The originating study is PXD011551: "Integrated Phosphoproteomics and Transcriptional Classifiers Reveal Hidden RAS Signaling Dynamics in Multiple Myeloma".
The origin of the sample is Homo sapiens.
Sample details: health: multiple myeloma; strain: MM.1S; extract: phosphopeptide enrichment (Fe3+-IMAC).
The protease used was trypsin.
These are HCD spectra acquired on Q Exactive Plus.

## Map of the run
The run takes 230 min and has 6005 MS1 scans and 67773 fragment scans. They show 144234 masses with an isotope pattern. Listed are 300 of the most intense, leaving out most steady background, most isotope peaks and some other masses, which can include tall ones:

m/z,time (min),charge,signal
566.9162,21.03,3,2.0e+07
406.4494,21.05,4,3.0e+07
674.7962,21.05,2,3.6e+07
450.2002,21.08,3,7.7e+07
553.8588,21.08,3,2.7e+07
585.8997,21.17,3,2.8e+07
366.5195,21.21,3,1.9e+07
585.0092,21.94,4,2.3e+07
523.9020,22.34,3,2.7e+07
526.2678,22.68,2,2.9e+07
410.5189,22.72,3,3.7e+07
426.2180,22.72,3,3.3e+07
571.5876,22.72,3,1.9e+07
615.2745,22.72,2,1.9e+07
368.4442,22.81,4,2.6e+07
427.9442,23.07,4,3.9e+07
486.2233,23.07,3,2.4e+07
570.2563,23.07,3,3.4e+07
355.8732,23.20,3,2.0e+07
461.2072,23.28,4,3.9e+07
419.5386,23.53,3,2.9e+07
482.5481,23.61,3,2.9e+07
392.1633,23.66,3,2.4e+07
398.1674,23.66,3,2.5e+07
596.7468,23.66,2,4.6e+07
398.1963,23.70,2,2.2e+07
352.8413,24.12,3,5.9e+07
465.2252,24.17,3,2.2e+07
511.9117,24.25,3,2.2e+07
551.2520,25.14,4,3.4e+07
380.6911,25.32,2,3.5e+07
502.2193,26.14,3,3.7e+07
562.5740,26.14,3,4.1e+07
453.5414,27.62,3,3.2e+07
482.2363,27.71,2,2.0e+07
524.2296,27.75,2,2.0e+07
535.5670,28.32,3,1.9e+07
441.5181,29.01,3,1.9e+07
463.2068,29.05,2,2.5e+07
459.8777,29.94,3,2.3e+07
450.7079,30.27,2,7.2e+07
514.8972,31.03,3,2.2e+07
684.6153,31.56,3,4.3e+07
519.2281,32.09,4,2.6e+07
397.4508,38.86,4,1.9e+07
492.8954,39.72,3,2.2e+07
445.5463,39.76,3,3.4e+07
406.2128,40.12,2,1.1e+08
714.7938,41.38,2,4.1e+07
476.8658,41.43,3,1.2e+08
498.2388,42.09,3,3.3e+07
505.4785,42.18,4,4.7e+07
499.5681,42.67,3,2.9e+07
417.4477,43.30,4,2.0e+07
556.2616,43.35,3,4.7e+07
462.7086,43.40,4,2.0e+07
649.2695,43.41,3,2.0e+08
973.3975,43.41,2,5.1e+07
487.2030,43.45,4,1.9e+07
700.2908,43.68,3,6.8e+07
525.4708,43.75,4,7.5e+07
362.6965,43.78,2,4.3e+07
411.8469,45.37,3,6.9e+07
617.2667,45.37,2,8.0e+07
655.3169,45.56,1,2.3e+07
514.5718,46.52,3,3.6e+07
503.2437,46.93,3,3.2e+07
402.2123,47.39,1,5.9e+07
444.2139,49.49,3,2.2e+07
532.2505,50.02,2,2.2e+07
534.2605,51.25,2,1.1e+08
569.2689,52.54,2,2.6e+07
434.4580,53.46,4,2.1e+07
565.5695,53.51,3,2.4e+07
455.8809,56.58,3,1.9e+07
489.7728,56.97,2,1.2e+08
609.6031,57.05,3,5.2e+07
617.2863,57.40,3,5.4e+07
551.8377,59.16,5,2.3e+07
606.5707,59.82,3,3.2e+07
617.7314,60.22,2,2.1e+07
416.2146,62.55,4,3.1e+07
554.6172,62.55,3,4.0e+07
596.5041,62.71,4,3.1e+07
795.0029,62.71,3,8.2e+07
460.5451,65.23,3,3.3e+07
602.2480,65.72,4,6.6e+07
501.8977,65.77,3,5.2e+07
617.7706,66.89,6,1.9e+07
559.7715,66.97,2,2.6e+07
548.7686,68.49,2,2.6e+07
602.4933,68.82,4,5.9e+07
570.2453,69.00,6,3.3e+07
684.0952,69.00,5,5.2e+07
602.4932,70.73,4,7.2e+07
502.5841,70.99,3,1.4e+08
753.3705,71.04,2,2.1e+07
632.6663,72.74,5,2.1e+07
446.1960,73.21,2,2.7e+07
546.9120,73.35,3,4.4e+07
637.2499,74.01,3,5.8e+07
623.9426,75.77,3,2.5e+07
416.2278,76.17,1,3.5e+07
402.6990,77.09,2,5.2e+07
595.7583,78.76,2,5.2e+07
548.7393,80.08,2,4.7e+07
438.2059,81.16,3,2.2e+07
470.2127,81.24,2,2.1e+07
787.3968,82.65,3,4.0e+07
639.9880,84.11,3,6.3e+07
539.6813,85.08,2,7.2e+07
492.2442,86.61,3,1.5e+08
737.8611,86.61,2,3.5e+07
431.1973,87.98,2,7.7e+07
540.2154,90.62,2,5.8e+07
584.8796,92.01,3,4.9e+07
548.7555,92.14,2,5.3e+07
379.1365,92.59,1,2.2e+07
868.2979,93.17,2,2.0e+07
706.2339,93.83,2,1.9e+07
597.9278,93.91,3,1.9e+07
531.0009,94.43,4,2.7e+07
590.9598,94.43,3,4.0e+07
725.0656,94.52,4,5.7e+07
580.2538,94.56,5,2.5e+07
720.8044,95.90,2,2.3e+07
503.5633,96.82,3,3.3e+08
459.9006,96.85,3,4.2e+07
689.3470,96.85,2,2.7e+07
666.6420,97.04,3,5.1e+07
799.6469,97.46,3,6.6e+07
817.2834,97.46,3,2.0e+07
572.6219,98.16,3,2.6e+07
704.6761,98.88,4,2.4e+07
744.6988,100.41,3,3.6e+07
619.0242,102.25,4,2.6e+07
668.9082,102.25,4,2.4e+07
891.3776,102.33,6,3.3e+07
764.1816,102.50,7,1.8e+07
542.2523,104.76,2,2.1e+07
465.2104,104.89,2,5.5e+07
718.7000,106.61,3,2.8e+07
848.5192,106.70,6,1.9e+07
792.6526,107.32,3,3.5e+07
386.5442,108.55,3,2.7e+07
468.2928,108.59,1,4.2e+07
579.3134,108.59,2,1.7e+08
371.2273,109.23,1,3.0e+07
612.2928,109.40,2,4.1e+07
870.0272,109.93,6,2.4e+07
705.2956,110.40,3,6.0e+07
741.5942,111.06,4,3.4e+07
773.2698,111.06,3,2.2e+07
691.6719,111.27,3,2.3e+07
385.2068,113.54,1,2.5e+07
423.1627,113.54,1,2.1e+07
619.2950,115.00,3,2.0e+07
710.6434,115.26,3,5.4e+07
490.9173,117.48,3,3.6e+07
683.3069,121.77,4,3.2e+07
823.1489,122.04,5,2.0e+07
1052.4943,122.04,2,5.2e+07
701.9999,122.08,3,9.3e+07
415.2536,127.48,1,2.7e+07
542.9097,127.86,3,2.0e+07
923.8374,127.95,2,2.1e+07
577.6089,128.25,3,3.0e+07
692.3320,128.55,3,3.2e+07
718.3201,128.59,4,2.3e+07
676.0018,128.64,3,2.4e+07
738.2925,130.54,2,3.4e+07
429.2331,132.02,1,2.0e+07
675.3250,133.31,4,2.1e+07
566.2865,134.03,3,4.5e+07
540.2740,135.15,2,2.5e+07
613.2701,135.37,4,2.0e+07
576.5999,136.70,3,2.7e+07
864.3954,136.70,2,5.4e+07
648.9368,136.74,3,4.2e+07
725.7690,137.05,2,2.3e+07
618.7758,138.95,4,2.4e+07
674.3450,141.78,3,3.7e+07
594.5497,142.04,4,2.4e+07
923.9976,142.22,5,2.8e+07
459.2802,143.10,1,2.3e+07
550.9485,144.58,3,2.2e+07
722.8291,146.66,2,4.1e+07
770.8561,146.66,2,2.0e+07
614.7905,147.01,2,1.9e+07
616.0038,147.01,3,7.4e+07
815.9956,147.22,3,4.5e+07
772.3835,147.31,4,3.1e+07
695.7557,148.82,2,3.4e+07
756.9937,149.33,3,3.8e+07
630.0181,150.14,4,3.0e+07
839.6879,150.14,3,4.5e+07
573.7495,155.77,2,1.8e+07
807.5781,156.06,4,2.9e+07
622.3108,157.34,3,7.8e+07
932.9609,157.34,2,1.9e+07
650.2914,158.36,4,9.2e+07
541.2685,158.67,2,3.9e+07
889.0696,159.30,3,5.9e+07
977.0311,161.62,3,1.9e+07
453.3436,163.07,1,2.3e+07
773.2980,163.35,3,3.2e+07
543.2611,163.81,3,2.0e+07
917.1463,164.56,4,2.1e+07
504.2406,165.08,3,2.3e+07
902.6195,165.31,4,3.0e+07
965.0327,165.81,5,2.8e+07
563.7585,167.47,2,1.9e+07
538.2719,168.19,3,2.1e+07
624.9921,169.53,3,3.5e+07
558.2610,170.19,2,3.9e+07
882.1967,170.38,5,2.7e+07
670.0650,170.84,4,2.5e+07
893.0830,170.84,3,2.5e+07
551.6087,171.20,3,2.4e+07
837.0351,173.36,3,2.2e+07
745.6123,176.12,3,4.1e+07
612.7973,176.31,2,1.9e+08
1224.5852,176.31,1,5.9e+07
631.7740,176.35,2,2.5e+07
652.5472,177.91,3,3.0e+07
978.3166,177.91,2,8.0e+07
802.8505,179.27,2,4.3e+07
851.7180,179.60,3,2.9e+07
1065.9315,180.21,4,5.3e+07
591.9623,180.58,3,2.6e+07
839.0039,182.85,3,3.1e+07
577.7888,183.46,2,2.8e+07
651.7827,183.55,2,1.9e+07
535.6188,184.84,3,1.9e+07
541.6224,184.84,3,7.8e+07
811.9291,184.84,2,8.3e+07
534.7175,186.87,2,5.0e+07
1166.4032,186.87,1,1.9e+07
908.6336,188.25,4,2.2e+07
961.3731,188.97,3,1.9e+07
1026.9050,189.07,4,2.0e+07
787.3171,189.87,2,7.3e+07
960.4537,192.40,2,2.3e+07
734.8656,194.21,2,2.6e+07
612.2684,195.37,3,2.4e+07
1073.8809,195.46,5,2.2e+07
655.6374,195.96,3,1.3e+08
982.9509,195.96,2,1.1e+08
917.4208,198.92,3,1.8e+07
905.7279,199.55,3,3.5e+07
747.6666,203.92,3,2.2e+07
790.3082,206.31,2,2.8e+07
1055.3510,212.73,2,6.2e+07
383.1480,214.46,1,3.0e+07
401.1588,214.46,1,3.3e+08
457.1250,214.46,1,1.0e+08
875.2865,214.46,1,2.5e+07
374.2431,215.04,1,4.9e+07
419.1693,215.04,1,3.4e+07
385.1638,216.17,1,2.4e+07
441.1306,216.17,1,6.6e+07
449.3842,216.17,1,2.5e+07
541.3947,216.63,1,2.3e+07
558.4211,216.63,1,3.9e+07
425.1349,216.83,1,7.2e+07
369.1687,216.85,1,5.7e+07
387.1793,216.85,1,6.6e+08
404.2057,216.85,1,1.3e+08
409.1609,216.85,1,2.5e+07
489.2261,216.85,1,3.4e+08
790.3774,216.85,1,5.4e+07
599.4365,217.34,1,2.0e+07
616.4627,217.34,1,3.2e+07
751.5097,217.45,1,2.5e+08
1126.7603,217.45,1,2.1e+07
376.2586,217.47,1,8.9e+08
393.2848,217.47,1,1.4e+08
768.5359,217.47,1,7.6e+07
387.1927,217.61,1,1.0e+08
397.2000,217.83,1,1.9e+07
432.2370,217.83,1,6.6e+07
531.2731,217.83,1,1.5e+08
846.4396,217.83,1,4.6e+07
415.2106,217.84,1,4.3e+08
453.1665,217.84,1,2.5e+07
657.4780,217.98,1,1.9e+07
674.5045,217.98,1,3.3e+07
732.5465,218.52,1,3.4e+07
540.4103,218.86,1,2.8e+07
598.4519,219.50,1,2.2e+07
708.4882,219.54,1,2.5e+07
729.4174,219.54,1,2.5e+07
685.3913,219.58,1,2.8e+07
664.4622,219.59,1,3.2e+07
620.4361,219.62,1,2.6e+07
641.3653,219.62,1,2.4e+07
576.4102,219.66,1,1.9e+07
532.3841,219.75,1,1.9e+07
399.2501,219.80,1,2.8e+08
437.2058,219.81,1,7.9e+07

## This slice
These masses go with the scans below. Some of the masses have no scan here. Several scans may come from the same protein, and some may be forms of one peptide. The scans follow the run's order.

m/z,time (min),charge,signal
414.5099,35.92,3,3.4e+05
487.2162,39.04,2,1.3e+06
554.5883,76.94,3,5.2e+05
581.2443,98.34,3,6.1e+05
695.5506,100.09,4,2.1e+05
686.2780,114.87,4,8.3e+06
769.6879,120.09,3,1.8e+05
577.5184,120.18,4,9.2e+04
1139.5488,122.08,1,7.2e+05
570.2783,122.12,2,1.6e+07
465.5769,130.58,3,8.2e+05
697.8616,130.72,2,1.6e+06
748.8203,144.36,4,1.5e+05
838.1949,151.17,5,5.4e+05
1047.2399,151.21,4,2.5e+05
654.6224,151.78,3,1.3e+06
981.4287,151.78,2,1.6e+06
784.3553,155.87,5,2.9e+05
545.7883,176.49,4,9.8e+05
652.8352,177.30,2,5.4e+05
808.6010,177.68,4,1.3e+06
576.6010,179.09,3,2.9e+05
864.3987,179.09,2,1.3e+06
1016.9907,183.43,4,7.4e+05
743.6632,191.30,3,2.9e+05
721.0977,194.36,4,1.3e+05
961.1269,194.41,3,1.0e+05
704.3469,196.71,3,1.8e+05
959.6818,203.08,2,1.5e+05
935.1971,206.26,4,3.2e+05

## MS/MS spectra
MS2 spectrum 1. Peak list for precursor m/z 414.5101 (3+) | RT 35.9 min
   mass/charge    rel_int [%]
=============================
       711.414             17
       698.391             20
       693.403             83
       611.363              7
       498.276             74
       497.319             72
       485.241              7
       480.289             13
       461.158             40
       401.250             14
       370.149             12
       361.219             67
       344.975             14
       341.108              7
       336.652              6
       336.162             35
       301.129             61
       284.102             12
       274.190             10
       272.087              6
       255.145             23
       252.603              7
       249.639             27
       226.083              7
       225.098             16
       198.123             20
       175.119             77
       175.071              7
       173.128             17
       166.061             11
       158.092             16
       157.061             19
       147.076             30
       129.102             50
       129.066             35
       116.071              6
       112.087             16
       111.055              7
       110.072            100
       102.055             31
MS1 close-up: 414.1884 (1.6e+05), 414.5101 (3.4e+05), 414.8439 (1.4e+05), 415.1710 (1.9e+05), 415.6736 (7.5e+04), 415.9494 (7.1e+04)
Fragment ions: y1 +R = 175.119 | y2 +V = 274.190 | y3 +S = 361.219 | y4 +H = 498.276 | y4²⁺ = 249.639 | y5 +I = 611.363 | y6 +S = 698.391 | b2 +SS = 175.071 | y1-NH3 = 158.092 | y9-H3PO4²⁺ = 485.241 | b2-H2O = 157.061 | a2 = 147.076 | internal-HS = 225.098 | imm. H = 110.072 | imm. R-NH3 = 112.087
Candidates, best first:
1. SSS(ph)SDSIHSVR: 0.60
2. SSSS(ph)DSIHSVR: 0.25
3. SS(ph)SSDSIHSVR: 0.05
The fragments leave the site open.
Protein: Protein phosphatase Slingshot homolog 1 (SSH1, Q8WYL5)

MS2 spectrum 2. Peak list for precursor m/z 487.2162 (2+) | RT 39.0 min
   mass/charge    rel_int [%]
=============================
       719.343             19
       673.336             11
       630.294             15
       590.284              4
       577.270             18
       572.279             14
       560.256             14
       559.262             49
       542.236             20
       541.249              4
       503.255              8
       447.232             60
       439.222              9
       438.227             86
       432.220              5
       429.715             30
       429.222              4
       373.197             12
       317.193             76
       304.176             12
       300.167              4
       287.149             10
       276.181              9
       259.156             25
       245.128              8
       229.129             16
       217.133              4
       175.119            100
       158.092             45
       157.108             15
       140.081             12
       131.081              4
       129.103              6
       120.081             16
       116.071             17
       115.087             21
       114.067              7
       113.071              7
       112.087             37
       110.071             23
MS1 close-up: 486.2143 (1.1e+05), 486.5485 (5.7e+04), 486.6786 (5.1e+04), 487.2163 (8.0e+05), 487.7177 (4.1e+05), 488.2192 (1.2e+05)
Fragment ions: y1 +R = 175.119 | y3 +AA = 317.193 | y4 +D = 432.220 | y5 +A = 503.255 | b2 +RF = 304.176 | y1-H2O = 157.108 | y1-NH3 = 158.092 | y2-NH3 = 229.129 | y3-NH3 = 300.167 | y6-H3PO4 = 572.279 | y7-H3PO4 = 719.343 | b2-NH3 = 287.149 | b3-H3PO4 = 373.197 | b5-H3PO4 = 559.262 | b6-H3PO4 = 630.294 | a2 = 276.181 | prec-H3PO4²⁺ = 438.227 | imm. R-NH3 = 112.087 | imm. F = 120.081
Candidates, best first:
1. RFS(ph)ADAAR: 0.99
Protein: Probable ATP-dependent RNA helicase DDX52 (DDX52, Q9Y2R4)

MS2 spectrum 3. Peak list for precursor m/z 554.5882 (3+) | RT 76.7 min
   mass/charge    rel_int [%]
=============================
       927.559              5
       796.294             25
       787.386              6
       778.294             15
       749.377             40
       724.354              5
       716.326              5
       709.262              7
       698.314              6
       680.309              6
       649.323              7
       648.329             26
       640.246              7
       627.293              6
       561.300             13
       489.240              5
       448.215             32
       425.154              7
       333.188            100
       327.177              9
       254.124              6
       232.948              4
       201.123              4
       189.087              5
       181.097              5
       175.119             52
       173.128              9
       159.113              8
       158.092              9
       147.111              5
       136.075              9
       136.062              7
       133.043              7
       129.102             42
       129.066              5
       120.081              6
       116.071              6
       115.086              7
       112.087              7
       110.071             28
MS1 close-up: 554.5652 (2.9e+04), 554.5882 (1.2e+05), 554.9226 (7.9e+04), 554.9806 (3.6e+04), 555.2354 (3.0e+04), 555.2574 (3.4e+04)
Fragment ions: y1 +R = 175.119 | y3 +GT = 333.188 | y4 +D = 448.215 | y5 +L = 561.300 | y6 +S = 648.329 | y7 +T = 749.377 | b3 +S(ph)RT = 425.154 | b6 +ASG = 640.246 | y1-NH3 = 158.092 | b3-H3PO4 = 327.177 | b7-H2O = 709.262 | b8-H3PO4 = 716.326 | b8-H2O = 796.294 | internal-VT-CO = 173.128 | internal-TS = 189.087 | internal-VT = 201.123 | imm. R-NH3 = 112.087
Candidates, best first:
1. S(ph)RTASGSSVTSLDGTR: 0.50
2. SRT(ph)ASGSSVTSLDGTR: 0.40
3. SRTAS(ph)GSSVTSLDGTR: 0.10
The fragments leave the site open.
Protein: Protein NDRG1 (NDRG1, Q92597)

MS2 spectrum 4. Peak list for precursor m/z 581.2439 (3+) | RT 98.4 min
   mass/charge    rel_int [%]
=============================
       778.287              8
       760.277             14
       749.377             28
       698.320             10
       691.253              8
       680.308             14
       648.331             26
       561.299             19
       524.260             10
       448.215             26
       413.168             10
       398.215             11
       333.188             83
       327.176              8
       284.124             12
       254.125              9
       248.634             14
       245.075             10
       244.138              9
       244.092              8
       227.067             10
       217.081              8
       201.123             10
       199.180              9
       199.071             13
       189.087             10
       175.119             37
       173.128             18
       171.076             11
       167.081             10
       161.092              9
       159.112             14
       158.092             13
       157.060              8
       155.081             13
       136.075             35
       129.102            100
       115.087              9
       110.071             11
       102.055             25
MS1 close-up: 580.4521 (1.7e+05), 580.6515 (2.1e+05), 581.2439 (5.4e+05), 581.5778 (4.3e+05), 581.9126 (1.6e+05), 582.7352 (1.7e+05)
Fragment ions: y1 +R = 175.119 | y3 +GT = 333.188 | y4 +D = 448.215 | y5 +L = 561.299 | y6 +S = 648.331 | y7 +T = 749.377 | b2 +SR = 244.138 | y1-NH3 = 158.092 | b3-H3PO4 = 327.176 | b4-H3PO4 = 398.215
Candidates, best first:
1. SRT(ph)ASGSS(ph)VTSLDGTR: 0.20
2. SRT(ph)ASGS(ph)SVTSLDGTR: 0.15
3. SRTASGS(ph)S(ph)VTSLDGTR: 0.10
4. SRT(ph)AS(ph)GSSVTSLDGTR: 0.10
The fragments leave the site open.
Protein: Protein NDRG1 (NDRG1, Q92597), if the peptide is right

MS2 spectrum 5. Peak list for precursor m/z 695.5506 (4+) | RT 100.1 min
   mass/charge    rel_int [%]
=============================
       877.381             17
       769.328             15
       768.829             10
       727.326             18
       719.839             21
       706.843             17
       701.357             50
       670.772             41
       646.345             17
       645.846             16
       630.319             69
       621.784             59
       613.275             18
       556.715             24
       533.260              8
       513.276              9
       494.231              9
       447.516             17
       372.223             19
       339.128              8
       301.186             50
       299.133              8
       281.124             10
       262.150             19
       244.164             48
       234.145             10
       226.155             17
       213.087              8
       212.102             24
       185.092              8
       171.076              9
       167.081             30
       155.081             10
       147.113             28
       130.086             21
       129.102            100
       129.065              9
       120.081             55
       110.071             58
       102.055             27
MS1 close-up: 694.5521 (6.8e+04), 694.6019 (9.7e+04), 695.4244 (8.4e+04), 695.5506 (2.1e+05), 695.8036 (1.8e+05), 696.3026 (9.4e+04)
Fragment ions: y1 +K = 147.113 | y2 +P = 244.164 | y3 +G = 301.186 | y4 +A = 372.223 | y7 +GNS = 630.319 | y8 +A = 701.357 | y1-H2O = 129.102 | y1-NH3 = 130.086 | y2-H2O = 226.155 | b10-H3PO4²⁺ = 556.715 | b12-H3PO4²⁺ = 670.772 | internal-GA = 129.065 | internal-GP = 155.081 | internal-PN = 212.102 | internal-PNS-H2O = 281.124 | internal-PNS = 299.133 | imm. E = 102.055 | imm. H = 110.071
Candidates, best first:
1. S(ph)RS(ph)HTSEGAHLDITPNSGAAGNSAGPK: 0.20
2. S(ph)RSHTS(ph)EGAHLDITPNSGAAGNSAGPK: 0.20
3. SRS(ph)HTS(ph)EGAHLDITPNSGAAGNSAGPK: 0.15
4. S(ph)RSHT(ph)SEGAHLDITPNSGAAGNSAGPK: 0.10
The fragments leave the site open.
Protein: Protein NDRG1 (NDRG1, Q92597), if the peptide is right

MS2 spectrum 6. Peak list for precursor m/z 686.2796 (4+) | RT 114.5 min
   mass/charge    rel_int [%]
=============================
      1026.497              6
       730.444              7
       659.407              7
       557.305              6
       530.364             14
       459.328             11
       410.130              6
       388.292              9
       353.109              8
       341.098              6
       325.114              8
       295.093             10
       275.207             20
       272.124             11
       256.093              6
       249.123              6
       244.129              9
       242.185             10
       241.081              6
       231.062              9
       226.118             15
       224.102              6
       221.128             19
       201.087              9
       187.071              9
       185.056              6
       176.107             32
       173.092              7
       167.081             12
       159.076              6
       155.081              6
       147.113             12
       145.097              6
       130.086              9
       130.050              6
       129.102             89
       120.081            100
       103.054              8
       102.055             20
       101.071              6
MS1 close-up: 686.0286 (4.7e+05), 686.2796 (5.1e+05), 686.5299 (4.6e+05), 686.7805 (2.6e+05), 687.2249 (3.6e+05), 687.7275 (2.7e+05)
Fragment ions: y1 +K = 147.113 | y1-H2O = 129.102 | y1-NH3 = 130.086 | b2-H2O = 241.081 | a1 = 102.055 | imm. Q = 101.071
Candidates, best first:
1. EEGGASDPAAAQGM(ox)TREEY(ph)EEYQK: 0.20
2. EEGGASDPAAAQGM(ox)TREEYEEY(ph)QK: 0.15
3. EEGGAS(ph)DPAAAQGM(ox)TREEYEEYQK: 0.10
The fragments leave the site open.
Protein: Complexin-4 (CPLX4, Q7Z7G2), if the peptide is right

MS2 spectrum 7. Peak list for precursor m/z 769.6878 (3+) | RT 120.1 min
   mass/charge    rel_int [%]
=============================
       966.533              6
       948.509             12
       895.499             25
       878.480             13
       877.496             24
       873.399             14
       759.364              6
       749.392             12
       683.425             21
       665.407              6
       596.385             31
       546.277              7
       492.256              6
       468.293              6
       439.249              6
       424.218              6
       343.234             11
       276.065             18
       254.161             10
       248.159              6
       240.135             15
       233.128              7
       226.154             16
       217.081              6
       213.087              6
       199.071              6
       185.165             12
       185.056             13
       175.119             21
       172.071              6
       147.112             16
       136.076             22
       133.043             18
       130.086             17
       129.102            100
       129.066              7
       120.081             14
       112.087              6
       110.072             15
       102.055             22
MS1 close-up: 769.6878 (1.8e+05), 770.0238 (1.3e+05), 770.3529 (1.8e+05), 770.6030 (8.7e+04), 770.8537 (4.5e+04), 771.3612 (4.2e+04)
Fragment ions: y1 +K = 147.112 | y3 +PV = 343.234 | y5 +PR = 596.385 | b2 +KP = 226.154 | b7 = 759.364 | b8 +N = 873.399 | y1-H2O = 129.102 | y1-NH3 = 130.086 | y6-H3PO4 = 665.407 | y8-H3PO4²⁺ = 439.249 | b4-H2O = 424.218 | imm. E = 102.055 | imm. R-NH3 = 112.087 | imm. C(cam) = 133.043 | imm. Y = 136.076
Candidates, best first:
1. KPESPYGNLC(cam)DAPDS(ph)PRPVK: 0.65
2. KPES(ph)PYGNLC(cam)DAPDSPRPVK: 0.25
The fragments leave the site open.
Protein: A-kinase anchor protein 11 (AKAP11, Q9UKA4)

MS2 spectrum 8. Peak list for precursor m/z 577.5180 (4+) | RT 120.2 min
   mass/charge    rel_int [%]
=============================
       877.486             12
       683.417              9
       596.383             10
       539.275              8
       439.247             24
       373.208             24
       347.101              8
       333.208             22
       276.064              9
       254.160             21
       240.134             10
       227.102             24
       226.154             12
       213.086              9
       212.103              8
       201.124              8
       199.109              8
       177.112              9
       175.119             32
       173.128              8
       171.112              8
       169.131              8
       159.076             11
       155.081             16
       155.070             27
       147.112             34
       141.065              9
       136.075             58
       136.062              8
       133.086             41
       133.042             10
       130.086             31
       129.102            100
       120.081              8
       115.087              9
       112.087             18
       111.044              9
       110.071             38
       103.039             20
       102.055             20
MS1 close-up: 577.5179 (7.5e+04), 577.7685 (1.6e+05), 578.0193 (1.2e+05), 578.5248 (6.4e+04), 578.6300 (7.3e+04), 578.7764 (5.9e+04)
Fragment ions: y1 +K = 147.112 | y5 = 596.383 | b2 +KP = 226.154 | b5 +ESP = 539.275 | y1-H2O = 129.102 | y1-NH3 = 130.086 | y6-H3PO4²⁺ = 333.208 | y8-H3PO4 = 877.486 | y8-H3PO4²⁺ = 439.247 | internal-C(cam)DA = 347.101 | imm. E = 102.055 | imm. R-NH3 = 112.087 | imm. C(cam) = 133.042 | imm. Y = 136.075
Candidates, best first:
1. KPESPYGNLC(cam)DAPDS(ph)PRPVK: 0.90
Protein: A-kinase anchor protein 11 (AKAP11, Q9UKA4)

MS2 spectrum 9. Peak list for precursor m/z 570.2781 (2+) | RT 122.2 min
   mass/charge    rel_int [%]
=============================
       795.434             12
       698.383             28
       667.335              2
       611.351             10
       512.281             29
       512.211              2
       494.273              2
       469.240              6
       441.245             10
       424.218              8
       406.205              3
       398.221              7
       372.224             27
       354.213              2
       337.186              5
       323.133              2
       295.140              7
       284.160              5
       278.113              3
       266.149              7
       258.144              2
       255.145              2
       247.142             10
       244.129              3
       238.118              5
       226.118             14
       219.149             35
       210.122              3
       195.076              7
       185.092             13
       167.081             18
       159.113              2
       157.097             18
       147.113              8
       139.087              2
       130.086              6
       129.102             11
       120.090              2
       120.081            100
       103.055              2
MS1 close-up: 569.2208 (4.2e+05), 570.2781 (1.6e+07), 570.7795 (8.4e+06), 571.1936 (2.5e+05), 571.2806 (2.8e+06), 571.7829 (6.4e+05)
Fragment ions: y1 +K = 147.113 | y3 +PQ = 372.224 | b2 +VF = 247.142 | y1-H2O = 129.102 | y1-NH3 = 130.086 | y2-NH3 = 258.144 | y3-H2O = 354.213 | y4-H3PO4 = 441.245 | y6-H3PO4 = 611.351 | y7-H3PO4 = 698.383 | y8-H3PO4 = 795.434 | y8-H3PO4²⁺ = 398.221 | b5-H2O = 512.281 | a2 = 219.149 | internal-PS-CO = 157.097 | internal-PS-H2O = 167.081 | internal-PS = 185.092 | internal-PQ = 226.118 | internal-PSV-H2O = 266.149 | internal-PSV = 284.160 | imm. F = 120.081
Candidates, best first:
1. VFPSVAS(ph)PQK: 0.99
Protein: Hemogen (HEMGN, Q9BXL5)

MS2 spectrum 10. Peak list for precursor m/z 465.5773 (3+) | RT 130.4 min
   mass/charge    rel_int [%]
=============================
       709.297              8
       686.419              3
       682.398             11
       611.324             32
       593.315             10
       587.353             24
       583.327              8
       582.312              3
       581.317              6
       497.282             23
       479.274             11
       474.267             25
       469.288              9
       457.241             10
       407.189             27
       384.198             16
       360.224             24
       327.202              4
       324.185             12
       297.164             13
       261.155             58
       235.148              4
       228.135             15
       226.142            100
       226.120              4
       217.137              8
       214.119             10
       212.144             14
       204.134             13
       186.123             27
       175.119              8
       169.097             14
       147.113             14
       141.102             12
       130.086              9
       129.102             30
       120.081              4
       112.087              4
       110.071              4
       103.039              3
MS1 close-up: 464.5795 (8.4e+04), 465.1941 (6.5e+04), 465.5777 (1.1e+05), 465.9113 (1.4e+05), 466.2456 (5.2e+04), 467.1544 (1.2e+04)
Fragment ions: y1 +K = 147.113 | y2 +G = 204.134 | y3 +G = 261.155 | y4 +V = 360.224 | y5 +N = 474.267 | y6 +L = 587.353 | y7 +V = 686.419 | b6 = 709.297 | y1-H2O = 129.102 | y1-NH3 = 130.086 | y2-H2O = 186.123 | y5-NH3 = 457.241 | b3-H3PO4 = 297.164 | b4-H3PO4 = 384.198 | b5-H3PO4 = 497.282 | b6-H3PO4 = 611.324 | internal-NV = 214.119 | internal-LN = 228.135 | internal-LNV = 327.202 | imm. R-NH3 = 112.087
Candidates, best first:
1. RAS(ph)SLNVLNVGGK: 0.65
2. RASS(ph)LNVLNVGGK: 0.35
The fragments leave the site open.
Protein: Isoform J of Kinesin light chain 1 (KLC1, Q07866-4) (or a close relative)

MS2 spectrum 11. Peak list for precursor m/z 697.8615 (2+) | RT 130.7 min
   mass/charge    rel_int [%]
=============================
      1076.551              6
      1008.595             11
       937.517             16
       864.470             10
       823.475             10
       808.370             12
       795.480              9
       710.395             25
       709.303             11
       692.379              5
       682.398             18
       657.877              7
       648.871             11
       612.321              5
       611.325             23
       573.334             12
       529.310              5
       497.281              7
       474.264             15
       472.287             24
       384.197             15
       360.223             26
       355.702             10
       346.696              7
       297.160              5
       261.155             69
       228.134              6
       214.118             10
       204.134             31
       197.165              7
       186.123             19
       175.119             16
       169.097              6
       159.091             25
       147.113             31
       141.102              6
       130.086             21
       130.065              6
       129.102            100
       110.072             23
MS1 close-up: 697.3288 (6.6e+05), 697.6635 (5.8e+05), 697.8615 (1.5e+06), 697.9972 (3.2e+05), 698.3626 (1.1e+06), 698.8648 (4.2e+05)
Fragment ions: y1 +K = 147.113 | y2 +G = 204.134 | y3 +G = 261.155 | y4 +V = 360.223 | y5 +N = 474.264 | b6 = 709.303 | b7 +V = 808.370 | y1-H2O = 129.102 | y1-NH3 = 130.086 | y2-H2O = 186.123 | b4-H3PO4 = 384.197 | b5-H3PO4 = 497.281 | b6-H3PO4 = 611.325 | b7-H3PO4 = 710.395 | b7-H3PO4²⁺ = 355.702 | b8-H3PO4 = 823.475 | b9-H3PO4 = 937.517 | prec-H3PO4²⁺ = 648.871 | internal-NV = 214.118 | internal-LN = 228.134
Candidates, best first:
1. RAS(ph)SLNVLNVGGK: 0.50
2. RASS(ph)LNVLNVGGK: 0.45
The fragments leave the site open.
Protein: Isoform J of Kinesin light chain 1 (KLC1, Q07866-4) (or a close relative)

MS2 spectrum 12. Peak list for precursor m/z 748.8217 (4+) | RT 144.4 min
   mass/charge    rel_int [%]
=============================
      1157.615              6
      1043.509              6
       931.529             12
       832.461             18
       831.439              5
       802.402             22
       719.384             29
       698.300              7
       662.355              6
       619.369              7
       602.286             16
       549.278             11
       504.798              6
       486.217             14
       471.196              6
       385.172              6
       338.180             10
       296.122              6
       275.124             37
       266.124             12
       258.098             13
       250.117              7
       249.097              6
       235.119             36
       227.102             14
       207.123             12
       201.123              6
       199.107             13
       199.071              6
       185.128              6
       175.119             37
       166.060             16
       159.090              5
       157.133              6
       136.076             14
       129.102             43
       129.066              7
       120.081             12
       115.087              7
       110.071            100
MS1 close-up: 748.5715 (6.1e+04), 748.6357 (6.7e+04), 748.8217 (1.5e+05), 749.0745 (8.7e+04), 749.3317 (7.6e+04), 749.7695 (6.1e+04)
Fragment ions: y1 +R = 175.119 | y5 = 662.355 | y6 +G = 719.384 | y7 +I = 832.461 | y8 +V = 931.529 | y10 +PE = 1157.615 | b2 +HH = 275.124 | b3-H2O = 385.172 | b4-H3PO4 = 486.217 | b6-H3PO4 = 698.300 | internal-PE-CO = 199.107 | internal-SL = 201.123 | internal-PH-CO = 207.123 | internal-PE = 227.102 | internal-PH = 235.119 | internal-HQ = 266.124 | imm. H = 110.071 | imm. W = 159.090
Candidates, best first:
1. HHQT(ph)PDPHQEENHS(ph)PEVIGTWSLR via the M+1 peak: 0.90
Protein: Hemogen (HEMGN, Q9BXL5)

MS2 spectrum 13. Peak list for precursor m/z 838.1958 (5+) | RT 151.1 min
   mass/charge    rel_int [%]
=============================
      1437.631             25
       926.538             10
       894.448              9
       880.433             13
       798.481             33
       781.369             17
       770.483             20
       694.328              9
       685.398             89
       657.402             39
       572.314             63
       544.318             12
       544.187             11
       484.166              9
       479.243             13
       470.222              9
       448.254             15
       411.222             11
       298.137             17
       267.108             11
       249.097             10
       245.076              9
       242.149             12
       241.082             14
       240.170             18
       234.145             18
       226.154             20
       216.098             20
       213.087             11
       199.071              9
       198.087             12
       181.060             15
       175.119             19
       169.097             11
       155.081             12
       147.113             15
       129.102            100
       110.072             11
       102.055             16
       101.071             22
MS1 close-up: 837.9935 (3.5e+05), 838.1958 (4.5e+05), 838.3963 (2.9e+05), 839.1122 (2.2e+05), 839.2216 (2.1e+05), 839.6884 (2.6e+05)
Fragment ions: y1 +K = 147.113 | y2 +S = 234.145 | y5 +SSA = 479.243 | y7 +SQ = 694.328 | y8 +S = 781.369 | y9 +L = 894.448 | y14 = 1437.631 | b6 = 572.314 | b7 +L = 685.398 | b8 +L = 798.481 | b9 +Q = 926.538 | y1-H2O = 129.102 | a6 = 544.318 | a7 = 657.402 | a8 = 770.483 | internal-GSA-H2O = 198.087 | internal-GSA = 216.098 | internal-EPA = 298.137 | internal-PAEL = 411.222 | internal-EDPK = 470.222 | internal-PDSED = 544.187 | imm. Q = 101.071 | imm. E = 102.055
Candidates, best first:
1. LRSGSALLQSQSS(ph)TEDPKDEPAELKPDSEDLSSQSSASK via the M+2 peak: 0.25
2. LRSGSALLQSQS(ph)STEDPKDEPAELKPDSEDLSSQSSASK via the M+2 peak: 0.25
3. LRSGSALLQS(ph)QSSTEDPKDEPAELKPDSEDLSSQSSASK via the M+2 peak: 0.25
4. LRSGSALLQSQSST(ph)EDPKDEPAELKPDSEDLSSQSSASK via the M+2 peak: 0.15
The fragments leave the site open.
Protein: E3 ubiquitin-protein ligase BRE1A (RNF20, Q5VTR2)

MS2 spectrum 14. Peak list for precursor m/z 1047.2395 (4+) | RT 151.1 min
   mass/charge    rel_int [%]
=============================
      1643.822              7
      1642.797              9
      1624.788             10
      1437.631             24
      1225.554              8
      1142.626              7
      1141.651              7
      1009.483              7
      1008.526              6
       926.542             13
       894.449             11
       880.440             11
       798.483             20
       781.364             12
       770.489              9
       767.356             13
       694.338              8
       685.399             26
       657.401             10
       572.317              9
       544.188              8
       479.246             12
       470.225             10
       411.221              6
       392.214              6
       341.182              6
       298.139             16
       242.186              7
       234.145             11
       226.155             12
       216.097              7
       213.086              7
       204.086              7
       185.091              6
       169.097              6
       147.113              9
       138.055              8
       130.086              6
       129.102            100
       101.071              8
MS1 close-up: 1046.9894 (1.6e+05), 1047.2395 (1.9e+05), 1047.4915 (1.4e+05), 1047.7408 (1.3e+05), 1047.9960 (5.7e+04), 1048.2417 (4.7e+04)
Fragment ions: y1 +K = 147.113 | y2 +S = 234.145 | y4 +SA = 392.214 | y5 +S = 479.246 | y7 +SQ = 694.338 | y8 +S = 781.364 | y9 +L = 894.449 | y10 +D = 1009.483 | y12 +SE = 1225.554 | y14 +PD = 1437.631 | b6 = 572.317 | b7 +L = 685.399 | b8 +L = 798.483 | b9 +Q = 926.542 | y1-H2O = 129.102 | y1-NH3 = 130.086 | b16-H3PO4 = 1642.797 | a7 = 657.401 | a8 = 770.489 | internal-PA = 169.097 | internal-DP-CO = 185.091 | internal-DP = 213.086 | internal-QS = 216.097 | internal-PK = 226.155 | internal-LK = 242.186 | internal-EPA = 298.139 | internal-DPK = 341.182 | internal-PAEL = 411.221 | internal-EDPK = 470.225 | internal-PDSED = 544.188 | imm. Q = 101.071
Candidates, best first:
1. LRSGSALLQSQSS(ph)TEDPKDEPAELKPDSEDLSSQSSASK via the M+1 peak: 0.30
2. LRSGSALLQSQS(ph)STEDPKDEPAELKPDSEDLSSQSSASK via the M+1 peak: 0.25
3. LRSGSALLQSQSST(ph)EDPKDEPAELKPDSEDLSSQSSASK via the M+1 peak: 0.15
4. LRSGSALLQS(ph)QSSTEDPKDEPAELKPDSEDLSSQSSASK via the M+1 peak: 0.15
The fragments leave the site open.
Protein: E3 ubiquitin-protein ligase BRE1A (RNF20, Q5VTR2)

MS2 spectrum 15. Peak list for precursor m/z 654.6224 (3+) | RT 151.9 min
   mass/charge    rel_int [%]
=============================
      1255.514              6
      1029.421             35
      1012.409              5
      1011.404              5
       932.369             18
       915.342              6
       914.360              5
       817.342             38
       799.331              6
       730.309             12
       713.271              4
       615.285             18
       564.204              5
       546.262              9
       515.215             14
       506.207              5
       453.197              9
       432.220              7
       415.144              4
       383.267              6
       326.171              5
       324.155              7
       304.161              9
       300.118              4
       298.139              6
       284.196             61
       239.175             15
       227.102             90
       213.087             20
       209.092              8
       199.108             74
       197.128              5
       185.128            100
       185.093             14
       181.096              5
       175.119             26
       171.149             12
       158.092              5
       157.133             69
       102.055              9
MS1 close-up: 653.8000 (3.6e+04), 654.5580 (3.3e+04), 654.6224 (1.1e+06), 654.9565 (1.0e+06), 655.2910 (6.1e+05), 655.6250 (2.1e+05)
Fragment ions: y1 +R = 175.119 | y2 +E = 304.161 | y3 +Q = 432.220 | y4 +N = 546.262 | y9²⁺ = 564.204 | b2 +AL = 185.128 | b3 +V = 284.196 | b4 +V = 383.267 | y1-NH3 = 158.092 | y5-H3PO4 = 615.285 | y6-H3PO4 = 730.309 | y7-H3PO4 = 817.342 | y8-H3PO4 = 932.369 | y9-H3PO4 = 1029.421 | y9-H3PO4²⁺ = 515.215 | y11-H3PO4 = 1255.514 | a2 = 157.133 | internal-PD-CO = 185.093 | internal-VP = 197.128 | internal-PE-CO = 199.108 | internal-PE-H2O = 209.092 | internal-PD = 213.087 | internal-PE = 227.102 | internal-PDS = 300.118 | internal-PEP = 324.155 | internal-VPE = 326.171 | internal-PDSD = 415.144 | internal-PEPE = 453.197 | imm. E = 102.055
Candidates, best first:
1. ALVVPEPEPDSDS(ph)NQER: 0.99
Protein: E3 ubiquitin-protein ligase BRE1A (RNF20, Q5VTR2)

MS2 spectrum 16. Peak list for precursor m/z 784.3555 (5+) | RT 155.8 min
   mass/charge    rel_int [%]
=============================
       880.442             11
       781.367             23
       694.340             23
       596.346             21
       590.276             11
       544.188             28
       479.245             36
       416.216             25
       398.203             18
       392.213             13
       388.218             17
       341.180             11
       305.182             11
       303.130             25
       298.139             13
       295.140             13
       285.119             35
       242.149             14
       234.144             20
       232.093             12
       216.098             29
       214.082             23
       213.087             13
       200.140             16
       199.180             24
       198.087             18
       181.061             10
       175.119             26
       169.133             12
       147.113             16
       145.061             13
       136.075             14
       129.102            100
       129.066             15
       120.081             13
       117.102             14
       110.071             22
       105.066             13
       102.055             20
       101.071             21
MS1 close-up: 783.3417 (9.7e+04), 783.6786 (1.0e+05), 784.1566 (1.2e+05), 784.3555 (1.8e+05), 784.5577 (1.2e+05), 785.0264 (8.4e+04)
Fragment ions: y1 +K = 147.113 | y2 +S = 234.144 | y3 +A = 305.182 | y4 +S = 392.213 | y5 +S = 479.245 | y7 +SQ = 694.340 | y8 +S = 781.367 | b2 +SG = 145.061 | b3 +S = 232.093 | b4 +A = 303.130 | b5 +L = 416.216 | y1-H2O = 129.102 | y6-NH3 = 590.276 | b3-H2O = 214.082 | b4-H2O = 285.119 | b5-H2O = 398.203 | a5 = 388.218 | internal-GSA-H2O = 198.087 | internal-GSA = 216.098 | internal-EPA = 298.139 | internal-DPK = 341.180 | imm. Q = 101.071 | imm. E = 102.055
Candidates, best first:
1. SGSALLQSQSSTEDPKDEPAELKPDS(ph)EDLSSQSSASK via the M+2 peak: 0.25
2. SGSALLQS(ph)QSSTEDPKDEPAELKPDSEDLSSQSSASK via the M+2 peak: 0.20
3. SGSALLQSQS(ph)STEDPKDEPAELKPDSEDLSSQSSASK via the M+2 peak: 0.15
4. SGSALLQSQSS(ph)TEDPKDEPAELKPDSEDLSSQSSASK via the M+2 peak: 0.15
The fragments leave the site open.
Protein: E3 ubiquitin-protein ligase BRE1A (RNF20, Q5VTR2), if the peptide is right

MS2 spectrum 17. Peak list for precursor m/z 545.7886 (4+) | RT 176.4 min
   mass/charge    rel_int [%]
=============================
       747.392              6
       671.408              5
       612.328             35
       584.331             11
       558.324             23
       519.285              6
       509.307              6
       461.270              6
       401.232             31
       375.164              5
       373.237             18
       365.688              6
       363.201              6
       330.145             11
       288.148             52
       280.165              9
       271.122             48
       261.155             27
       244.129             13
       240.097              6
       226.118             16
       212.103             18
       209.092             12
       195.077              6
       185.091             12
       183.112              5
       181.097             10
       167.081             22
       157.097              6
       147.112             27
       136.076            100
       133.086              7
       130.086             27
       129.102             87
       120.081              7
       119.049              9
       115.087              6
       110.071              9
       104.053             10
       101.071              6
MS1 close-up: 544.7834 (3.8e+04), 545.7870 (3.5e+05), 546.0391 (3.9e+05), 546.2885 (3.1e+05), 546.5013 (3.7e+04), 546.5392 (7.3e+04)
Fragment ions: y1 +K = 147.112 | y2 +N = 261.155 | y4 +SI = 461.270 | y5 +P = 558.324 | y6 +L = 671.408 | b2 +MR = 288.148 | b3 +I = 401.232 | b5 +PN = 612.328 | y1-H2O = 129.102 | y1-NH3 = 130.086 | y2-NH3 = 244.129 | b2-NH3 = 271.122 | a3 = 373.237 | a5 = 584.331 | internal-PS-CO = 157.097 | internal-PS-H2O = 167.081 | internal-PS = 185.091 | internal-PN = 212.103 | internal-PNY = 375.164 | imm. Q = 101.071 | imm. M = 104.053 | imm. Y = 136.076
Candidates, best first:
1. MRIPNYQLS(ph)PTKLPSINK: 0.75
2. MRIPNYQLSPT(ph)KLPSINK: 0.05
3. MRIPNY(ph)QLSPTKLPSINK: 0.05
The fragments leave the site open.
Protein: Nibrin (NBN, O60934)

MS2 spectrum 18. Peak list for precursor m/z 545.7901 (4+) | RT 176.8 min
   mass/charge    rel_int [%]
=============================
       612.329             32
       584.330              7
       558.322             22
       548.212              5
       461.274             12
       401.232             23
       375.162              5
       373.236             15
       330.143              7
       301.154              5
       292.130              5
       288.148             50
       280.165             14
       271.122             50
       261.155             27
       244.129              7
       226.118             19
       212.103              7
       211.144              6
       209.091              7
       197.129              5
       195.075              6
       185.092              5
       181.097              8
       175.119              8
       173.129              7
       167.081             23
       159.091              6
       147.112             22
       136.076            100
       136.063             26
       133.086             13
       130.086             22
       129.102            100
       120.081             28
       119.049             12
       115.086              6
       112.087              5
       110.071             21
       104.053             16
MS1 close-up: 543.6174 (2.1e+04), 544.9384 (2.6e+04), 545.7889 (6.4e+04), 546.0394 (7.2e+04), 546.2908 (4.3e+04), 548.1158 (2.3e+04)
Fragment ions: y1 +K = 147.112 | y2 +N = 261.155 | y4 +SI = 461.274 | y5 +P = 558.322 | b2 +MR = 288.148 | b3 +I = 401.232 | b5 +PN = 612.329 | y1-H2O = 129.102 | y1-NH3 = 130.086 | y2-NH3 = 244.129 | b2-NH3 = 271.122 | b2-NH3²⁺ = 136.063 | a3 = 373.236 | a5 = 584.330 | internal-PS-H2O = 167.081 | internal-PS = 185.092 | internal-IP = 211.144 | internal-PN = 212.103 | internal-YQ = 292.130 | internal-PNY = 375.162 | imm. M = 104.053 | imm. R-NH3 = 112.087 | imm. Y = 136.076
Candidates, best first:
1. MRIPNYQLS(ph)PTKLPSINK: 0.75
2. MRIPNYQLSPT(ph)KLPSINK: 0.05
3. MRIPNY(ph)QLSPTKLPSINK: 0.05
The fragments leave the site open.
Protein: Nibrin (NBN, O60934)

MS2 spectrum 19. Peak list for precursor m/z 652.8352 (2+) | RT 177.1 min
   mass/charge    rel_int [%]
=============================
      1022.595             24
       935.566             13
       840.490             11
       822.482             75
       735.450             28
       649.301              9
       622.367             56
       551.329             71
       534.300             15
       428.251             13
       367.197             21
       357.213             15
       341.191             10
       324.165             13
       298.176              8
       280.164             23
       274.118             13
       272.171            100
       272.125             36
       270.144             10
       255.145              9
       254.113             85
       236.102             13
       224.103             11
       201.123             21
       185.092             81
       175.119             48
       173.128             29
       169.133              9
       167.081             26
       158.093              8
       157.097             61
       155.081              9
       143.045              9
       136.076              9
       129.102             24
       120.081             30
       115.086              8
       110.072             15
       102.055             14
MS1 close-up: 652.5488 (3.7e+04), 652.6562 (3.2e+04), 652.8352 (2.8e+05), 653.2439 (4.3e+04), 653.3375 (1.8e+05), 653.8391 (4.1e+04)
Fragment ions: y1 +R = 175.119 | y2 +P = 272.171 | y5 +PLS(ph) = 649.301 | b2 +SP = 185.092 | b3 +S = 272.125 | y1-NH3 = 158.093 | y2-NH3 = 255.145 | y3-H3PO4 = 341.191 | y5-H3PO4 = 551.329 | y6-H3PO4 = 622.367 | y7-H3PO4 = 735.450 | y8-H3PO4 = 822.482 | y9-H3PO4 = 935.566 | y10-H3PO4 = 1022.595 | b2-H2O = 167.081 | b3-H2O = 254.113 | b4-H2O = 367.197 | a2 = 157.097 | internal-SL-CO = 173.128 | internal-SL = 201.123 | internal-PSL-H2O = 280.164 | internal-PSL = 298.176
Candidates, best first:
1. SPSLSLAPLS(ph)PR: 0.99
Protein: Connector enhancer of kinase suppressor of ras 1 (CNKSR1, Q969H4)

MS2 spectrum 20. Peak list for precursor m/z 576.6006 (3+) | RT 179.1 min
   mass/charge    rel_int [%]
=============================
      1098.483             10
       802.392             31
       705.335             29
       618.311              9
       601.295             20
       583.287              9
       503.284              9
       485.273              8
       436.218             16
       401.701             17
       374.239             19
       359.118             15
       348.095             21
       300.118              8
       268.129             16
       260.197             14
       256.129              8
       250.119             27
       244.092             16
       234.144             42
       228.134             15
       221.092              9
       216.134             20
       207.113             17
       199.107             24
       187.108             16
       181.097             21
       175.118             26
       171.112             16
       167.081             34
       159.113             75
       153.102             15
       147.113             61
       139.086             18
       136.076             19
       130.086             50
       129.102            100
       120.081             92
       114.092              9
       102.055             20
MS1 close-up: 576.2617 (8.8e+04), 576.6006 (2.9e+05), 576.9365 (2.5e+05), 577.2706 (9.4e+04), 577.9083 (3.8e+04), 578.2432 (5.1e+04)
Fragment ions: y1 +K = 147.113 | y2 +L = 260.197 | y3 +N = 374.239 | y4 +E = 503.284 | y5 +D = 618.311 | y6 +S = 705.335 | y7 +P = 802.392 | y7²⁺ = 401.701 | b2 +SV = 187.108 | y1-H2O = 129.102 | y1-NH3 = 130.086 | y4-H2O = 485.273 | b3-H3PO4 = 256.129 | b6-H3PO4 = 601.295 | a2 = 159.113 | internal-PT-CO = 171.112 | internal-PT-H2O = 181.097 | internal-PT = 199.107 | internal-LN = 228.134 | internal-EN = 244.092 | internal-PSD = 300.118 | internal-DEN = 359.118 | imm. E = 102.055 | imm. F = 120.081
Candidates, best first:
1. SVS(ph)PTFLNPSDENLK: 0.90
2. SVSPT(ph)FLNPSDENLK: 0.10
The fragments leave the site open.
Protein: A-kinase anchor protein 11 (AKAP11, Q9UKA4)

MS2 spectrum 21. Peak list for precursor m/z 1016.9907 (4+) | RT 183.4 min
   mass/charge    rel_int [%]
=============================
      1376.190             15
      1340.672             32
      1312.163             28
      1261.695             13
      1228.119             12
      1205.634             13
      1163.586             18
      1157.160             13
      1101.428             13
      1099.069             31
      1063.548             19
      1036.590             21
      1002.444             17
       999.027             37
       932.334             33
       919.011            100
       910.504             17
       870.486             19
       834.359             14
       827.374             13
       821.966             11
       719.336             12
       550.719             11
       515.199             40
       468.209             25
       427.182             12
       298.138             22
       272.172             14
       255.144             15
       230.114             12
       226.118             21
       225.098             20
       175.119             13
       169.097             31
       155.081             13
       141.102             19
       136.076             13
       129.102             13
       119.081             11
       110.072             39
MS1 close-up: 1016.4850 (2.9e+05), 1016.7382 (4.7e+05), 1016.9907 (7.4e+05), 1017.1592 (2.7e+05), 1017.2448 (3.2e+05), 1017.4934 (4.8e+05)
Fragment ions: no assignments
Candidates, best first: not identified

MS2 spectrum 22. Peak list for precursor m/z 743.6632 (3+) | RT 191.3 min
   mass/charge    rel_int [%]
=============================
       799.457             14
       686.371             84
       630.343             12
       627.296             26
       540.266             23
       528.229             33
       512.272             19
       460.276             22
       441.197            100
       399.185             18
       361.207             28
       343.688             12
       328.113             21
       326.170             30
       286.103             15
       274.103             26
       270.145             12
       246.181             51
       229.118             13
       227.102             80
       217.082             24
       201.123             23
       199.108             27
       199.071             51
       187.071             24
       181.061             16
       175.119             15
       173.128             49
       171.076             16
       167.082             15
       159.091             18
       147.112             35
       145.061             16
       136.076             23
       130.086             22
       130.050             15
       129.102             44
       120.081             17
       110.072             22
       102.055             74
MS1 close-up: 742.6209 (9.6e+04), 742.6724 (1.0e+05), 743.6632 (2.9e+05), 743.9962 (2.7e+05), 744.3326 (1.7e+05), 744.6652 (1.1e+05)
Fragment ions: y1 +K = 147.112 | y2 +V = 246.181 | y3 +D = 361.207 | y4 +V = 460.276 | y6 +PE = 686.371 | y6²⁺ = 343.688 | y7 +L = 799.457 | b2 +SL = 201.123 | y1-H2O = 129.102 | y1-NH3 = 130.086 | b3-H3PO4 = 270.145 | b4-H3PO4 = 399.185 | b5-H3PO4 = 528.229 | b6-H3PO4 = 627.296 | a2 = 173.128 | internal-ESG = 274.103 | internal-PEV = 326.170 | internal-PEVD = 441.197 | internal-PEVDV = 540.266 | imm. E = 102.055
Candidates, best first:
1. SLS(ph)EEVESSESGELPEVDVK: 0.50
2. SLSEEVESSES(ph)GELPEVDVK: 0.25
3. SLSEEVESS(ph)ESGELPEVDVK: 0.10
4. SLSEEVES(ph)SESGELPEVDVK: 0.05
The fragments leave the site open.
Protein: A-kinase anchor protein 11 (AKAP11, Q9UKA4)

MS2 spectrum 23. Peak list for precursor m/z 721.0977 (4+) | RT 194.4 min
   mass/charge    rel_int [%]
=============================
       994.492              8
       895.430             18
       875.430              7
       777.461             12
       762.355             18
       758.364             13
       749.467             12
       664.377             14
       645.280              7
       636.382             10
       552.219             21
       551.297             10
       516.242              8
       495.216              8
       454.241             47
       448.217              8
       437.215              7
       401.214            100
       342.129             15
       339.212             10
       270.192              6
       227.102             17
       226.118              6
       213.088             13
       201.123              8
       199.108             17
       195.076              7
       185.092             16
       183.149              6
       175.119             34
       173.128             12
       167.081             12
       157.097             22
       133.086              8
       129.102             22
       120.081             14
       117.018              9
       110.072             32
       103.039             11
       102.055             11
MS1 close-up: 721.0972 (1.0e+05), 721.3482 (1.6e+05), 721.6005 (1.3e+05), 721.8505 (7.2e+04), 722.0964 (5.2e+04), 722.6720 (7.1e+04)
Fragment ions: y1 +R = 175.119 | y3 +PE = 401.214 | y4 +D = 516.242 | y5 +E = 645.280 | y6 +L = 758.364 | y7 +H = 895.430 | y7²⁺ = 448.217 | y8 +V = 994.492 | b2 +RL = 270.192 | b4 +S(ph)D = 552.219 | b6 +PL = 762.355 | b7 +L = 875.430 | b3-H3PO4 = 339.212 | b4-H3PO4 = 454.241 | b5-H3PO4 = 551.297 | b6-H3PO4 = 664.377 | b7-H3PO4 = 777.461 | internal-PS-CO = 157.097 | internal-PS-H2O = 167.081 | internal-SL-CO = 173.128 | internal-PS = 185.092 | internal-PE-CO = 199.108 | internal-SL = 201.123 | internal-DP = 213.088 | internal-PE = 227.102 | internal-PED = 342.129 | internal-HLED = 495.216 | imm. E = 102.055 | imm. H = 110.072
Candidates, best first:
1. RLS(ph)DPLLPSPEDETGSLVHLEDPER: 0.99
Protein: Protein phosphatase Slingshot homolog 1 (SSH1, Q8WYL5)

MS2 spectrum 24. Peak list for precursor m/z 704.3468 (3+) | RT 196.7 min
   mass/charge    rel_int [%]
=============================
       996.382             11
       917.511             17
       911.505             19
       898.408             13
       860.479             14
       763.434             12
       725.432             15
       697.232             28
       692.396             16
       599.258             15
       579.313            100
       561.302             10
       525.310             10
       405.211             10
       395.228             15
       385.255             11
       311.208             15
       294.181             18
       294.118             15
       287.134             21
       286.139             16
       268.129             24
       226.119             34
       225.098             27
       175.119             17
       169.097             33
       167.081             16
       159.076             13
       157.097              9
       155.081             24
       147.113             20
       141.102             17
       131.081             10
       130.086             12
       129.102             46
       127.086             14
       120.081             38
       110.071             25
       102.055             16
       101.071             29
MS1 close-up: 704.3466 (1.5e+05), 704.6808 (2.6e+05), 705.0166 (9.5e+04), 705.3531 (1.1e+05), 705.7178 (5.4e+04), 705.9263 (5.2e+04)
Fragment ions: y1 +K = 147.113 | y2 +F = 294.181 | y3 +T = 395.228 | y5 +PS = 579.313 | y6 +L = 692.396 | y7 +A = 763.434 | y8 +P = 860.479 | y9 +G = 917.511 | b2 +SH = 225.098 | b6 = 697.232 | b9 +IEG = 996.382 | y1-H2O = 129.102 | y1-NH3 = 130.086 | y5-H2O = 561.302 | b3-H3PO4 = 294.118 | b6-H3PO4 = 599.258 | b9-H3PO4 = 898.408 | internal-GP-CO = 127.086 | internal-TG-CO = 131.081 | internal-PA-CO = 141.102 | internal-GP = 155.081 | internal-GV = 157.097 | internal-TG = 159.076 | internal-PA = 169.097 | internal-GPA = 226.119 | internal-EGV-H2O = 268.129 | internal-EGV = 286.139 | imm. E = 102.055 | imm. H = 110.071 | imm. F = 120.081
Candidates, best first:
1. SHS(ph)TGFIEGVVGPALPSTFK: 0.85
2. SHST(ph)GFIEGVVGPALPSTFK: 0.10
The fragments leave the site open.
Protein: NUAK family SNF1-like kinase 1 (NUAK1, O60285)

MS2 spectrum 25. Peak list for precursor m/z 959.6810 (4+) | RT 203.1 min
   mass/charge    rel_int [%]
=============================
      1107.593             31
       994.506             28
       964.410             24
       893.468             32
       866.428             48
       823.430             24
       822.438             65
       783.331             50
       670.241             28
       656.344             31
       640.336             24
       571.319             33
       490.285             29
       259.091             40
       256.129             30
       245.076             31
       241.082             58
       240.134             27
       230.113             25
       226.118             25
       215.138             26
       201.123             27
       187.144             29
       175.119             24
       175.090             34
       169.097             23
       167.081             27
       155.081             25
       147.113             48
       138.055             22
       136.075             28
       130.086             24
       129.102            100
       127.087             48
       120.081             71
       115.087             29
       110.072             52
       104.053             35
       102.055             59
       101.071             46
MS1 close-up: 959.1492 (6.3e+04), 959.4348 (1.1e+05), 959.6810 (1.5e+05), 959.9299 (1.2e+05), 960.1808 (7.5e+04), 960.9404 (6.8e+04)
Fragment ions: no assignments
Candidates, best first: no peptide assigned

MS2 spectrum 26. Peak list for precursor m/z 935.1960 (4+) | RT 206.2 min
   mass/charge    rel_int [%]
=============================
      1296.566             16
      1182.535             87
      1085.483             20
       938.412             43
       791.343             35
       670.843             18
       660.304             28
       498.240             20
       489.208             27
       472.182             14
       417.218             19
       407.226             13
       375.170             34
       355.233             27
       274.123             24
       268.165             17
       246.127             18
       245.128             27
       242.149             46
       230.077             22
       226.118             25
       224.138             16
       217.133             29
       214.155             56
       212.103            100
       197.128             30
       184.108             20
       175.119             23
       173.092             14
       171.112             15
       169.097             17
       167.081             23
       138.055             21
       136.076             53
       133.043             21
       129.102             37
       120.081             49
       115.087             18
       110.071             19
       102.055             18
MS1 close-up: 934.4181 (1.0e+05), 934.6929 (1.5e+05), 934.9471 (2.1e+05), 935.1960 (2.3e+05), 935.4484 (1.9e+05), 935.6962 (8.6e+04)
Fragment ions: y1 +R = 175.119 | y3 +QN = 417.218 | y5 +NE = 660.304 | y6 +M = 791.343 | y7 +F = 938.412 | y8 +F = 1085.483 | y9 +P = 1182.535 | y10 +N = 1296.566 | b2 +QL = 242.149 | b3 +I = 355.233 | b2-H2O = 224.138 | b4-NH3 = 498.240 | a2 = 214.155 | internal-AP = 169.097 | internal-AV = 171.112 | internal-AT = 173.092 | internal-PN-CO = 184.108 | internal-PN = 212.103 | internal-PF-CO = 217.133 | internal-PF = 245.128 | internal-IC(cam)-CO = 246.127 | internal-PAV = 268.165 | internal-IC(cam) = 274.123 | internal-PNYN = 489.208 | imm. E = 102.055 | imm. H = 110.071 | imm. F = 120.081 | imm. C(cam) = 133.043 | imm. Y = 136.076
Candidates, best first:
1. QLIC(cam)LVQEPHS(ph)APAVVAATPNYNPFFMNEQNR via the M+2 peak: 0.40
2. QLIC(cam)LVQEPHSAPAVVAAT(ph)PNYNPFFMNEQNR via the M+2 peak: 0.35
3. QLIC(cam)LVQEPHSAPAVVAATPNY(ph)NPFFMNEQNR via the M+2 peak: 0.10
The fragments leave the site open.
Protein: TGF-beta-activated kinase 1 and MAP3K7-binding protein 3 (TAB3, Q8N5C8)

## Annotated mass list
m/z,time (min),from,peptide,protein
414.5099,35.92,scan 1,SSS(ph)SDSIHSVR (site uncertain),SSH1
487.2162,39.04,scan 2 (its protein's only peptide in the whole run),RFS(ph)ADAAR,DDX52 (rests on one peptide)
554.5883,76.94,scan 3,S(ph)RTASGSSVTSLDGTR (site uncertain),NDRG1
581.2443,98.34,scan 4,SRT(ph)ASGSS(ph)VTSLDGTR (only a guess),"NDRG1, if the peptide is right"
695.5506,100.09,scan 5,S(ph)RS(ph)HTSEGAHLDITPNSGAAGNSAGPK (only a guess),"NDRG1, if the peptide is right"
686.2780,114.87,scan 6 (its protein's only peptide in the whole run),EEGGASDPAAAQGM(ox)TREEY(ph)EEYQK (only a guess),"CPLX4, if the peptide is right (rests on one peptide)"
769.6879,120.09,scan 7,KPESPYGNLC(cam)DAPDS(ph)PRPVK (site uncertain),AKAP11
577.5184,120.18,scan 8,KPESPYGNLC(cam)DAPDS(ph)PRPVK,AKAP11
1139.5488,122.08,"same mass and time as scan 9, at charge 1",VFPSVAS(ph)PQK,HEMGN
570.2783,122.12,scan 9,VFPSVAS(ph)PQK,HEMGN
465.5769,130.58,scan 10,RAS(ph)SLNVLNVGGK (site uncertain),KLC1 (or a close relative)
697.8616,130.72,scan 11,RAS(ph)SLNVLNVGGK (site uncertain),KLC1 (or a close relative)
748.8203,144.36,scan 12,HHQT(ph)PDPHQEENHS(ph)PEVIGTWSLR via the M+1 peak,HEMGN
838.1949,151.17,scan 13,LRSGSALLQSQSS(ph)TEDPKDEPAELKPDSEDLSSQSSASK via the M+2 peak (site uncertain),RNF20
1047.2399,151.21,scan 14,LRSGSALLQSQSS(ph)TEDPKDEPAELKPDSEDLSSQSSASK via the M+1 peak (site uncertain),RNF20
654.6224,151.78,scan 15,ALVVPEPEPDSDS(ph)NQER,RNF20
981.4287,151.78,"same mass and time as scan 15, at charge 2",ALVVPEPEPDSDS(ph)NQER,RNF20
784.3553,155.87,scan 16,SGSALLQSQSSTEDPKDEPAELKPDS(ph)EDLSSQSSASK via the M+2 peak (only a guess),"RNF20, if the peptide is right"
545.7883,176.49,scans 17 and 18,MRIPNYQLS(ph)PTKLPSINK (site uncertain),NBN
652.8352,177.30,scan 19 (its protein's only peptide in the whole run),SPSLSLAPLS(ph)PR,CNKSR1 (rests on one peptide)
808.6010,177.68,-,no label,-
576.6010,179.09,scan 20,SVS(ph)PTFLNPSDENLK (site uncertain),AKAP11
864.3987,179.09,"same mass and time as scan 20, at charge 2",SVS(ph)PTFLNPSDENLK (site uncertain),AKAP11
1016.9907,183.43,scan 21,no label,-
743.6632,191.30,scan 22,SLS(ph)EEVESSESGELPEVDVK (site uncertain),AKAP11
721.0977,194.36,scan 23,RLS(ph)DPLLPSPEDETGSLVHLEDPER,SSH1
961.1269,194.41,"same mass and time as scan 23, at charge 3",RLS(ph)DPLLPSPEDETGSLVHLEDPER,SSH1
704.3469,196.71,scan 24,SHS(ph)TGFIEGVVGPALPSTFK (site uncertain),NUAK1
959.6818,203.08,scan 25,no label,-
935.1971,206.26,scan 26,QLIC(cam)LVQEPHS(ph)APAVVAATPNYNPFFMNEQNR via the M+2 peak (site uncertain),TAB3

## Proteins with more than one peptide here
- Scans 1 and 23: 2 peptides of Protein phosphatase Slingshot homolog 1 (SSH1, Q8WYL5). These scans cover residues 513-537 and 935-945 of its 1049 residues.
- Scans 7, 8, 20 and 22: 3 peptides of A-kinase anchor protein 11 (AKAP11, Q9UKA4). These scans cover residues 419-438, 1169-1188 and 1240-1254 of its 1901 residues.
- Scans 9 and 12: 2 peptides of Hemogen (HEMGN, Q9BXL5). These scans cover residues 12-35 and 117-126 of its 484 residues.
- Scans 13, 14 and 15: 2 peptides of E3 ubiquitin-protein ligase BRE1A (RNF20, Q5VTR2). These scans cover residues 126-142 and 513-551 of its 975 residues. Scan 16 may belong here too.